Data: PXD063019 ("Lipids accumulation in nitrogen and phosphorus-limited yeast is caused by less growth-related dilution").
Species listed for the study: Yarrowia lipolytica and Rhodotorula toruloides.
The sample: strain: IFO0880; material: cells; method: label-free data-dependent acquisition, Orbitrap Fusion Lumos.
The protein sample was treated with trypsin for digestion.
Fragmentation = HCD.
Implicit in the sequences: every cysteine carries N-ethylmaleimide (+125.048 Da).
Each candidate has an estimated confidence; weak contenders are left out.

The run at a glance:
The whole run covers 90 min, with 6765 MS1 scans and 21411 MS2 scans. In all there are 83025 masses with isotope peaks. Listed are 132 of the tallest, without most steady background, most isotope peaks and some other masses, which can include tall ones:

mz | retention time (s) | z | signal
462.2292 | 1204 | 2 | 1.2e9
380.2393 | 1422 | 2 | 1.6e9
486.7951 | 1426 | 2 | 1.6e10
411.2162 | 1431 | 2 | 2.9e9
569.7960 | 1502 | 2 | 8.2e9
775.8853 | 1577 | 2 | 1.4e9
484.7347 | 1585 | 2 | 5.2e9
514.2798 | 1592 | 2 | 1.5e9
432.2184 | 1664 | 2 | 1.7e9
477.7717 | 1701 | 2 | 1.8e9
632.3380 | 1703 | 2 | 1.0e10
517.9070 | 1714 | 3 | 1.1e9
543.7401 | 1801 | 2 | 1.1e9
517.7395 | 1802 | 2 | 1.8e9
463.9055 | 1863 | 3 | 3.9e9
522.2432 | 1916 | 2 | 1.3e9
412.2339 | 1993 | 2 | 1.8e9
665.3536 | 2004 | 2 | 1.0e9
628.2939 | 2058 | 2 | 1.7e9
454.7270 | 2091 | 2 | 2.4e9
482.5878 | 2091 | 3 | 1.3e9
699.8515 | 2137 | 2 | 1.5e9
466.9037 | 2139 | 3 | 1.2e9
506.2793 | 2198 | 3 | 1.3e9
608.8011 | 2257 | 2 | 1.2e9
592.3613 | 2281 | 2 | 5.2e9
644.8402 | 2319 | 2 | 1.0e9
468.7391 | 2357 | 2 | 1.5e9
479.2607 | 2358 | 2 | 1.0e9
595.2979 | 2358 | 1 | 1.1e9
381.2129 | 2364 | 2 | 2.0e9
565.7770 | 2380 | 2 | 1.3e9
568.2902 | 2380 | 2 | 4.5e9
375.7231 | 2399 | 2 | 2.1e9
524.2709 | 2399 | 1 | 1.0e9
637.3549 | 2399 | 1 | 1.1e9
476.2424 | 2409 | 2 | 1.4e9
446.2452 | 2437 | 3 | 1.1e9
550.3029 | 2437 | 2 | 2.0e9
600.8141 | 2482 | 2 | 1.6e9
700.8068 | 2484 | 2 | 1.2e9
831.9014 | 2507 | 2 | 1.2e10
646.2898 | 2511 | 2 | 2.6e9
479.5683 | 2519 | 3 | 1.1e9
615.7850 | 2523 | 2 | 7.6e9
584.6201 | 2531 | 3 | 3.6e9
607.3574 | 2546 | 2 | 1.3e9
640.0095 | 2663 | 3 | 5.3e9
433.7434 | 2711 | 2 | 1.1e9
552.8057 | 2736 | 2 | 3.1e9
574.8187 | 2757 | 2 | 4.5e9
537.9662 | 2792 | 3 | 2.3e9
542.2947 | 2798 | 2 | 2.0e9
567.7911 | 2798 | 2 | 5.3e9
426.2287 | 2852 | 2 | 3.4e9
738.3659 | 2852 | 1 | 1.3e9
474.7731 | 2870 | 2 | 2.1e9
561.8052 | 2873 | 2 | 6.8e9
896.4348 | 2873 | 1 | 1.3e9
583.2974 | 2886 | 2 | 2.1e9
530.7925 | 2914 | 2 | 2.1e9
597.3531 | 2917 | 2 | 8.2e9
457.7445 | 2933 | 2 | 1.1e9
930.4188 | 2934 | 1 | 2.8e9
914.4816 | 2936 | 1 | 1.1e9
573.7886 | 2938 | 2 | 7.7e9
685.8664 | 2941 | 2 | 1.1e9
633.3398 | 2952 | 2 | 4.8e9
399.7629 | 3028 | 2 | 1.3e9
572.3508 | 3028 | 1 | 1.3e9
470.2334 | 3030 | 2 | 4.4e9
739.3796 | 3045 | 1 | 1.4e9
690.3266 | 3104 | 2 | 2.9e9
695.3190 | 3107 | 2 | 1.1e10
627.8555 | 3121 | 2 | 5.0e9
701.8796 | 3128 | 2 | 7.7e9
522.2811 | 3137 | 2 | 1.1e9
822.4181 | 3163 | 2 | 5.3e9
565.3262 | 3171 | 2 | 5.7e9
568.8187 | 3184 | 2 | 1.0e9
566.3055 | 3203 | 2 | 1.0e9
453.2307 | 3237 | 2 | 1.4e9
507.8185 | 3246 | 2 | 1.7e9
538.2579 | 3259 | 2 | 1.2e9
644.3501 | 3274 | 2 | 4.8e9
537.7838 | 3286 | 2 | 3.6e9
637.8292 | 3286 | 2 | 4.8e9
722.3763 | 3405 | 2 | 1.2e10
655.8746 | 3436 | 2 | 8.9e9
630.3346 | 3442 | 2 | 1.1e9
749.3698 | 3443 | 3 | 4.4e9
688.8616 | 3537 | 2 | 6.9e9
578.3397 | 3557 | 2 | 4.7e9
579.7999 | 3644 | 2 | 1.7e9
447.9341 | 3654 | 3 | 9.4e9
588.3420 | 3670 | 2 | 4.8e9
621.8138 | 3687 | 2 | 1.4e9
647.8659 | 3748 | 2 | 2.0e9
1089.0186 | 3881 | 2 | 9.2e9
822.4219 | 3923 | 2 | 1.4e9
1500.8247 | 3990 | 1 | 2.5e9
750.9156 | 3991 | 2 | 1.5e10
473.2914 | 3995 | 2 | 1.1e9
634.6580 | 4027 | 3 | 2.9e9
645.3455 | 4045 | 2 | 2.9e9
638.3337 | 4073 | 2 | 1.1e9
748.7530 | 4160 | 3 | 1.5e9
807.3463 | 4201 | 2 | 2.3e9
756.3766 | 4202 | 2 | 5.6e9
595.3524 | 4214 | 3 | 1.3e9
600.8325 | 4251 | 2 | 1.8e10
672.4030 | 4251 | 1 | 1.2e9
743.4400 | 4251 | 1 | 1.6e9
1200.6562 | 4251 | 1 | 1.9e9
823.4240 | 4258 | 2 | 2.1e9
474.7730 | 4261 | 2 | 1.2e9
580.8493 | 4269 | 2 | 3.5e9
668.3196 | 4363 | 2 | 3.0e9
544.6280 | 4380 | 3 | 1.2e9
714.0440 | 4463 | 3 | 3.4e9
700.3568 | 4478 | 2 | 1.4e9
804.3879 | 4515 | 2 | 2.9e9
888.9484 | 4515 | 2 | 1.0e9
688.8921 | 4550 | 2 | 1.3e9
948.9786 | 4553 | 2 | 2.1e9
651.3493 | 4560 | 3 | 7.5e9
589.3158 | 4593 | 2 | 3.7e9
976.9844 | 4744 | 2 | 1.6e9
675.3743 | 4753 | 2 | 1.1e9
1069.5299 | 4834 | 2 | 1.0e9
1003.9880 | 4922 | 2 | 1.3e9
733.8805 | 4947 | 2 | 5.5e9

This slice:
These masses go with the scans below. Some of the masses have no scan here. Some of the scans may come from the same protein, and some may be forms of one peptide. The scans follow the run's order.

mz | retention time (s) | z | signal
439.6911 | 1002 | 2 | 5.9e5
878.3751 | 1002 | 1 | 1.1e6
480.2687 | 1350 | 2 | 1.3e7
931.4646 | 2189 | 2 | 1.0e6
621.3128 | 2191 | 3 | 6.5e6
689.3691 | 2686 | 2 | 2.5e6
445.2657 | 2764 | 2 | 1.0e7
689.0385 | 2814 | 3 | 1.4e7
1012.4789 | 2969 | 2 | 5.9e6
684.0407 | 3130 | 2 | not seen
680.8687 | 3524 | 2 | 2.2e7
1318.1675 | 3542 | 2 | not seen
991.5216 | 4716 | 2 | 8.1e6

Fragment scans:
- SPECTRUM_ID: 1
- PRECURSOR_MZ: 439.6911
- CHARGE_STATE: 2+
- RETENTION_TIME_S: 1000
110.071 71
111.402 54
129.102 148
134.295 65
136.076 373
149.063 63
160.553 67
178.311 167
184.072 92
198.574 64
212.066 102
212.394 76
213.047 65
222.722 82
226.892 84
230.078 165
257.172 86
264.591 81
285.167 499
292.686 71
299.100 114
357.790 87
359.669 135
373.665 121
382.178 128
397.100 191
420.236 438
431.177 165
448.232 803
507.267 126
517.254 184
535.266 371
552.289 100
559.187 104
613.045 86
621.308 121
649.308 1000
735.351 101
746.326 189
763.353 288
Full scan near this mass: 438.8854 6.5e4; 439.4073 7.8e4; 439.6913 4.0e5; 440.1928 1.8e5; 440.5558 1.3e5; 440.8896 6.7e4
Peak assignments:
| m/z | ion |
|---|---|
| 448.23 | y(3) +SWR |
| 535.27 | y(4) +S |
| 649.31 | y(5) +N |
| 763.35 | y(6) +N |
| 382.18 | y(6) 2+ |
| 230.08 | b(2) +DN |
| 517.25 | y(4)-H2O |
| 746.33 | y(6)-NH3 |
| 373.67 | y(6)-NH3 2+ |
| 212.07 | b(2)-H2O |
| 213.05 | b(2)-NH3 |
| 431.18 | prec-NH3 2+ |
Match: DNNSSWR 0.98
From: RHTO0S06e08548g1_1 (RHTO0S_06e08548g, A0A061AWJ0)

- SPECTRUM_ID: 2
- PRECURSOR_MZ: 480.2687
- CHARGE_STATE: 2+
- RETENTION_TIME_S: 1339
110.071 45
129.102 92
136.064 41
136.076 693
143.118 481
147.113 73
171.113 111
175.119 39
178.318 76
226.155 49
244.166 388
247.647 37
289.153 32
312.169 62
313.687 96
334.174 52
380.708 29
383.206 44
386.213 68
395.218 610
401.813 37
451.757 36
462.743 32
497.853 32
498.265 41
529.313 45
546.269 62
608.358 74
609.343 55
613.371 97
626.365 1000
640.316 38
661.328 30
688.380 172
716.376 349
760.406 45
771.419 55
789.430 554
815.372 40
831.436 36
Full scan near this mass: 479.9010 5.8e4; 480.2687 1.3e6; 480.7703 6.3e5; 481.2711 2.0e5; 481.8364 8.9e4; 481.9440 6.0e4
Peak assignments:
| m/z | ion |
|---|---|
| 147.11 | y(1) +K |
| 244.17 | y(2) +P |
| 529.31 | y(4) +RE |
| 626.37 | y(5) +P |
| 313.69 | y(5) 2+ |
| 789.43 | y(6) +Y |
| 395.22 | y(6) 2+ |
| 451.76 | y(7) 2+ +I |
| 171.11 | b(2) +GI |
| 334.17 | b(3) +Y |
| 716.38 | b(6) +PRE |
| 129.10 | y(1)-H2O |
| 226.16 | y(2)-H2O |
| 608.36 | y(5)-H2O |
| 609.34 | y(5)-NH3 |
| 771.42 | y(6)-H2O |
| 386.21 | y(6)-H2O 2+ |
| 143.12 | a(2) |
| 688.38 | a(6) |
| 383.21 | int(PRE) |
| 546.27 | int(YPRE) |
| 136.08 | Y immonium |
Match: GIYPREPK 0.99
From: Pescadillo homolog (NOP7, A0A061ARR8)

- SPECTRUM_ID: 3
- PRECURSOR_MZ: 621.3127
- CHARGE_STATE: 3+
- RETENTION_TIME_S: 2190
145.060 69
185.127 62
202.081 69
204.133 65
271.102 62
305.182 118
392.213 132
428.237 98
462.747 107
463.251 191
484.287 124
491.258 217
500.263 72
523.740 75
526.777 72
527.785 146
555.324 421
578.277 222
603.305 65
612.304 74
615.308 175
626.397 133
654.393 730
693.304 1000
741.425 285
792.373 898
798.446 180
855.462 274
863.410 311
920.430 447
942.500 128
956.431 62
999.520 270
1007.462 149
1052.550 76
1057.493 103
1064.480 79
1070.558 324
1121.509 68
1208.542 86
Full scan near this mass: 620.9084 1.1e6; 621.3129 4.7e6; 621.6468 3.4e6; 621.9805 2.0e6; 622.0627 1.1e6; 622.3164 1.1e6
Peak assignments:
| m/z | ion |
|---|---|
| 204.13 | y(2) +GK |
| 305.18 | y(3) +T |
| 392.21 | y(4) +S |
| 463.25 | y(5) +A |
| 578.28 | y(6) +D |
| 693.30 | y(7) +D |
| 792.37 | y(8) +V |
| 863.41 | y(9) +A |
| 920.43 | y(10) +G |
| 1007.46 | y(11) +S |
| 1064.48 | y(12) +G |
| 1121.51 | y(13) +G |
| 1208.54 | y(14) +S |
| 484.29 | b(4) |
| 555.32 | b(5) +A |
| 654.39 | b(6) +V |
| 741.43 | b(7) +S |
| 798.45 | b(8) +G |
| 855.46 | b(9) +G |
| 428.24 | b(9) 2+ |
| 942.50 | b(10) +S |
| 999.52 | b(11) +G |
| 500.26 | b(11) 2+ |
| 1070.56 | b(12) +A |
| 523.74 | y(12)-H2O 2+ |
| 462.75 | b(10)-H2O 2+ |
| 491.26 | b(11)-H2O 2+ |
| 1052.55 | b(12)-H2O |
| 526.78 | b(12)-H2O 2+ |
| 626.40 | a(6) |
| 615.31 | prec-H2O 3+ |
| 145.06 | int(SG) |
| 185.13 | int(LA) |
| 202.08 | int(SGG) |
Match: DRVLAVSGGSGAVDDASTGK 0.99
From: Proteophosphoglycan ppg4 (FGENESH: predicted gene_3.141, A0A0K3C804)

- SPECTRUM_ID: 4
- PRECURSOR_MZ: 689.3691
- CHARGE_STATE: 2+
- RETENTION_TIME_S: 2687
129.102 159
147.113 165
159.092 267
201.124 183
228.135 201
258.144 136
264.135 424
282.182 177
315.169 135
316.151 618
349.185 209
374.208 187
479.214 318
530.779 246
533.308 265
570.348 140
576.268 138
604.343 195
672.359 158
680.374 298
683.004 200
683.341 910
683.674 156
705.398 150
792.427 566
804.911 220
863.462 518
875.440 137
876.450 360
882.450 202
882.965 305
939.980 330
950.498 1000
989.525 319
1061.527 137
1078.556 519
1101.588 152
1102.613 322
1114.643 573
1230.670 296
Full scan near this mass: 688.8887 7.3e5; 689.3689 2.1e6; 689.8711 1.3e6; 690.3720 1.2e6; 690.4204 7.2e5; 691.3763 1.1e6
Peak assignments:
| m/z | ion |
|---|---|
| 349.19 | y(3) +SSR |
| 533.31 | y(5) +AL |
| 604.34 | y(6) +A |
| 705.40 | y(7) +T |
| 792.43 | y(8) +S |
| 863.46 | y(9) +A |
| 950.50 | y(10) +S |
| 1078.56 | y(11) +Q |
| 201.12 | b(2) +LS |
| 1061.53 | y(11)-NH3 |
| 530.78 | y(11)-H2O 2+ |
| 282.18 | b(3)-H2O |
| 680.37 | prec-H2O 2+ |
| 315.17 | int(SVQ) |
Match: LSVQSASTAALSSR 0.99
From: Proteophosphoglycan ppg4 (FGENESH: predicted gene_3.141, A0A0K3C804)

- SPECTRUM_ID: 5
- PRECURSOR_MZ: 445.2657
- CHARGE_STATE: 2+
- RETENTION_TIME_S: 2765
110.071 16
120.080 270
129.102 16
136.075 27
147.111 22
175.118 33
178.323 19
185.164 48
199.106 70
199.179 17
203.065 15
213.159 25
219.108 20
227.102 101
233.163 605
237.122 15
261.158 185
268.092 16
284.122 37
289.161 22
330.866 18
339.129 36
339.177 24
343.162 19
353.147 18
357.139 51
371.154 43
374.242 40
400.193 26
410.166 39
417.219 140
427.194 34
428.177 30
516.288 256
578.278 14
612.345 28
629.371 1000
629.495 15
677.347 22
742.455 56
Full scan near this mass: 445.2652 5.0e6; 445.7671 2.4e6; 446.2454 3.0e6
Peak assignments:
| m/z | ion |
|---|---|
| 175.12 | y(1) +R |
| 289.16 | y(2) +N |
| 417.22 | y(3) +Q |
| 516.29 | y(4) +V |
| 629.37 | y(5) +L |
| 742.46 | y(6) +I |
| 261.16 | b(2) +FI |
| 374.24 | b(3) +L |
| 400.19 | y(3)-NH3 |
| 612.35 | y(5)-NH3 |
| 233.16 | a(2) |
| 185.16 | int(LV-CO) |
| 213.16 | int(LV) |
| 120.08 | F immonium |
Match: FILVQNR 0.99
From: AP complex subunit sigma (RHTO0S_01e17546g, A0A061AF89)

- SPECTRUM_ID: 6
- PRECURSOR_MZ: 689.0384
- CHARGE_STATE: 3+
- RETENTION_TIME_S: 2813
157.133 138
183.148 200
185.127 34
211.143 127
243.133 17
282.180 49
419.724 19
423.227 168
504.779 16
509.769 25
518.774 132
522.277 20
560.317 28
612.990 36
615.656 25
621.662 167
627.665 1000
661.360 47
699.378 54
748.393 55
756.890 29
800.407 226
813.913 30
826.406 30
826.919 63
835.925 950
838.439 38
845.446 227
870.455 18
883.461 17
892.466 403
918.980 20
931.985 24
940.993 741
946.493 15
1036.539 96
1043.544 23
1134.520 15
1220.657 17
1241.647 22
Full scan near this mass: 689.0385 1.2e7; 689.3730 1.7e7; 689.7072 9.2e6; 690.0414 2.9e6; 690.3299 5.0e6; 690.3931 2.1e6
Peak assignments:
| m/z | ion |
|---|---|
| 560.32 | y(5) |
| 661.36 | y(6) +T |
| 748.39 | y(7) +S |
| 845.45 | y(8) +P |
| 423.23 | y(8) 2+ |
| 946.49 | y(9) +T |
| 1043.54 | y(10) +P |
| 522.28 | y(10) 2+ |
| 1241.65 | y(12) +PT |
| 699.38 | y(13) 2+ +R |
| 756.89 | y(14) 2+ +D |
| 800.41 | y(15) 2+ +S |
| 835.93 | y(16) 2+ +A |
| 892.47 | y(17) 2+ +L |
| 940.99 | y(18) 2+ +P |
| 627.67 | y(18) 3+ |
| 185.13 | b(2) +AI |
| 282.18 | b(3) +P |
| 1220.66 | b(12) |
| 826.92 | y(16)-H2O 2+ |
| 883.46 | y(17)-H2O 2+ |
| 931.99 | y(18)-H2O 2+ |
| 157.13 | a(2) |
| 183.15 | int(IP-CO) |
| 211.14 | int(IP) |
Match: AIPLASDRPTPTPSTSANLR 0.99
From: Proteophosphoglycan ppg4 (FGENESH: predicted gene_3.141, A0A0K3C804)

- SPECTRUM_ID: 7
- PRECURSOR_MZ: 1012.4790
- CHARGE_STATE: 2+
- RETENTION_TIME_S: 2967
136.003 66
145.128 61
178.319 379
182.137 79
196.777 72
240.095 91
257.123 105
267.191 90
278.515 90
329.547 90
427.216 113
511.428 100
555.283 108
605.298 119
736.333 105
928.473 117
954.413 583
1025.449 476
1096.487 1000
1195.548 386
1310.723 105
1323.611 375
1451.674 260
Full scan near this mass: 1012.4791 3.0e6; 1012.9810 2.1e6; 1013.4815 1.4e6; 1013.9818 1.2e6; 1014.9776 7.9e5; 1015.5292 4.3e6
Peak assignments:
| m/z | ion |
|---|---|
| 605.30 | y(5) |
| 736.33 | y(6) +M |
| 954.41 | y(8) +SM |
| 1025.45 | y(9) +A |
| 1096.49 | y(10) +A |
| 1195.55 | y(11) +V |
| 1323.61 | y(12) +Q |
| 1451.67 | y(13) +Q |
| 928.47 | b(8) |
| 427.22 | b(4)-H2O |
| 257.12 | int(QQ) |
Match: TLTEQQQVAASMMTNSQR 0.90
From: Pescadillo homolog (NOP7, A0A061ARR8)

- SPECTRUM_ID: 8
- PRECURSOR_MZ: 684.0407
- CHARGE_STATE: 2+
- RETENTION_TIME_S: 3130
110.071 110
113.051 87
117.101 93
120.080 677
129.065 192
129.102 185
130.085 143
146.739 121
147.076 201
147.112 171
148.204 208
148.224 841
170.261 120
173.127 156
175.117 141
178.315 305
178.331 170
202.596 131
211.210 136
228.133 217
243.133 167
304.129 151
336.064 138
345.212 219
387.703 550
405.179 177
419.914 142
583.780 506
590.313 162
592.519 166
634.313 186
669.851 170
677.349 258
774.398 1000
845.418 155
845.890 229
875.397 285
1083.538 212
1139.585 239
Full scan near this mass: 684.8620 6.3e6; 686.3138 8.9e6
Peak assignments: no ion series assigned
Match: no confident match

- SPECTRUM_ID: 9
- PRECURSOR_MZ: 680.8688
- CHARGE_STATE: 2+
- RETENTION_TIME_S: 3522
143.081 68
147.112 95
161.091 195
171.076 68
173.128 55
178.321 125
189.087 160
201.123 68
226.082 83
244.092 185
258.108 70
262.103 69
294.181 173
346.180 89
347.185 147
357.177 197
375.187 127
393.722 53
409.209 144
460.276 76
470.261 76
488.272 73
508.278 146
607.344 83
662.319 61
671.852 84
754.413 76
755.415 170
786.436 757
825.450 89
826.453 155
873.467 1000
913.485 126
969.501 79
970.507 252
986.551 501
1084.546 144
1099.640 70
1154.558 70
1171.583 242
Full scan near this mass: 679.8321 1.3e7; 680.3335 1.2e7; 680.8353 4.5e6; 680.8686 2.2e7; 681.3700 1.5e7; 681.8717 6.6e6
Peak assignments:
| m/z | ion |
|---|---|
| 147.11 | y(1) +K |
| 786.44 | y(8) |
| 393.72 | y(8) 2+ |
| 873.47 | y(9) +S |
| 986.55 | y(10) +L |
| 1099.64 | y(11) +L |
| 262.10 | b(3) +SSS |
| 375.19 | b(4) +L |
| 488.27 | b(5) +L |
| 244.09 | b(3)-H2O |
| 357.18 | b(4)-H2O |
| 470.26 | b(5)-H2O |
| 460.28 | a(5) |
| 143.08 | int(AA) |
| 173.13 | int(SL-CO) |
| 201.12 | int(SL) |
Match: SSSLLSPASLAAEK 0.90
From: Proteophosphoglycan ppg4 (FGENESH: predicted gene_3.141, A0A0K3C804)
Probable second peptide in the scan: TSSNGSAFVVDFK, 2+, precursor 679.83. Ions: b(2) 189.09, y(2) 294.18, y(3) 409.21, y(4) 508.28, y(5) 607.34, y(6) 754.41, y(7) 825.45, y(9) 969.50

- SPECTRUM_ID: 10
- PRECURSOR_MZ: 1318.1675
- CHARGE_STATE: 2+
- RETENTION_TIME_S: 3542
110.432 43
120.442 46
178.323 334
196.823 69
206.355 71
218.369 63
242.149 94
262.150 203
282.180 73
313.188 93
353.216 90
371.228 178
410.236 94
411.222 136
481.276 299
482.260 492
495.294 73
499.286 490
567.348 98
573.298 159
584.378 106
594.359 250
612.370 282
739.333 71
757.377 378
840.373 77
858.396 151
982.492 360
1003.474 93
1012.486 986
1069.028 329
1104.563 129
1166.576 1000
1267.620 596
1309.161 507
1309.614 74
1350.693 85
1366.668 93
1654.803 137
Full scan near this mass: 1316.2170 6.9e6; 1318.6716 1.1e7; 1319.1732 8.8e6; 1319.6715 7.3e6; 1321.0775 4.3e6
Peak assignments:
| m/z | ion |
|---|---|
| 262.15 | y(2) +SR |
| 573.30 | y(5) +PVD |
| 757.38 | y(7) +PS |
| 982.49 | y(9) +PQ |
| 1166.58 | y(11) +PS |
| 1267.62 | y(12) +T |
| 1654.80 | y(16) |
| 1012.49 | y(20) 2+ |
| 1069.03 | y(21) 2+ +I |
| 242.15 | b(2) +QL |
| 499.29 | b(5) +SVA |
| 612.37 | b(6) +I |
| 1003.47 | y(20)-H2O 2+ |
| 410.24 | b(4)-H2O |
| 411.22 | b(4)-NH3 |
| 481.28 | b(5)-H2O |
| 482.26 | b(5)-NH3 |
| 594.36 | b(6)-H2O |
| 1350.69 | b(14)-H2O |
| 584.38 | a(6) |
| 1309.16 | prec-H2O 2+ |
| 282.18 | int(AIP) |
| 371.23 | int(LSVA) |
Match: QLSVAIPSGQNSSVTPSPQPSPVDSR 0.90
From: Proteophosphoglycan ppg4 (FGENESH: predicted gene_3.141, A0A0K3C804)

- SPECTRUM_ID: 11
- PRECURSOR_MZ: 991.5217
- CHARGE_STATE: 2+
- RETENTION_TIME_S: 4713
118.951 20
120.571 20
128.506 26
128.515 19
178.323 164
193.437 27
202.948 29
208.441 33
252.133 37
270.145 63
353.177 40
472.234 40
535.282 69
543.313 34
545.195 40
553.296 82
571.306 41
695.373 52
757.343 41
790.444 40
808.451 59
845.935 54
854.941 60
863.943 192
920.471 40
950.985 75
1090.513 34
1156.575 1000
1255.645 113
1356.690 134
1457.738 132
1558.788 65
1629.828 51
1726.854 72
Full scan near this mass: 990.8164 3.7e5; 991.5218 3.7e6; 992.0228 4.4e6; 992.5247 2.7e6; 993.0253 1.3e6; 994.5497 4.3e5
Peak assignments:
| m/z | ion |
|---|---|
| 1156.58 | y(10) |
| 1255.65 | y(11) +V |
| 1356.69 | y(12) +T |
| 1457.74 | y(13) +T |
| 1558.79 | y(14) +T |
| 1629.83 | y(15) +A |
| 863.94 | y(16) 2+ +P |
| 854.94 | y(16)-H2O 2+ |
| 808.45 | b(9)-H2O |
| 252.13 | int(PAT-H2O) |
| 270.15 | int(PAT) |
| 571.31 | int(PATTTV) |
Match: AALPATTTVPASIISNCAR 0.90
From: Pescadillo homolog (NOP7, A0A061ARR8)

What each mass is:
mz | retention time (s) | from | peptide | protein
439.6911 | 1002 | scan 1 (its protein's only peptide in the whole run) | DNNSSWR | RHTO0S06e08548g1_1 (A0A061AWJ0) (rests on one peptide)
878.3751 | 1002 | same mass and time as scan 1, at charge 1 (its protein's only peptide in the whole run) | DNNSSWR | RHTO0S06e08548g1_1 (A0A061AWJ0) (rests on one peptide)
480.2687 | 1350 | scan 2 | GIYPREPK | NOP7
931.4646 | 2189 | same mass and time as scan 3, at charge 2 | DRVLAVSGGSGAVDDASTGK | Proteophosphoglycan ppg4 (A0A0K3C804)
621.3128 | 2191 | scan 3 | DRVLAVSGGSGAVDDASTGK | Proteophosphoglycan ppg4 (A0A0K3C804)
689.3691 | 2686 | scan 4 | LSVQSASTAALSSR | Proteophosphoglycan ppg4 (A0A0K3C804)
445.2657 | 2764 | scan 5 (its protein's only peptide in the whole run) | FILVQNR | AP complex subunit sigma (A0A061AF89) (rests on one peptide)
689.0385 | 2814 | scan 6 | AIPLASDRPTPTPSTSANLR | Proteophosphoglycan ppg4 (A0A0K3C804)
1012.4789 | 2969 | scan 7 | TLTEQQQVAASMMTNSQR | NOP7
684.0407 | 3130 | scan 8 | unknown | -
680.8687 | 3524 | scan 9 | SSSLLSPASLAAEK | Proteophosphoglycan ppg4 (A0A0K3C804)
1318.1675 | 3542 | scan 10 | QLSVAIPSGQNSSVTPSPQPSPVDSR | Proteophosphoglycan ppg4 (A0A0K3C804)
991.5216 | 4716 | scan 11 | AALPATTTVPASIISNCAR | NOP7

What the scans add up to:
- Scans 2, 7 and 11: 3 peptides of Pescadillo homolog (NOP7, A0A061ARR8). These scans cover residues 49-56, 152-170 and 585-602 of its 639 residues.
- Scans 3, 4, 6, 9 and 10: 5 peptides of Proteophosphoglycan ppg4 (FGENESH: predicted gene_3.141, A0A0K3C804). These scans cover residues 2-21, 238-263, 656-669, 672-685 and 881-900 of its 1248 residues.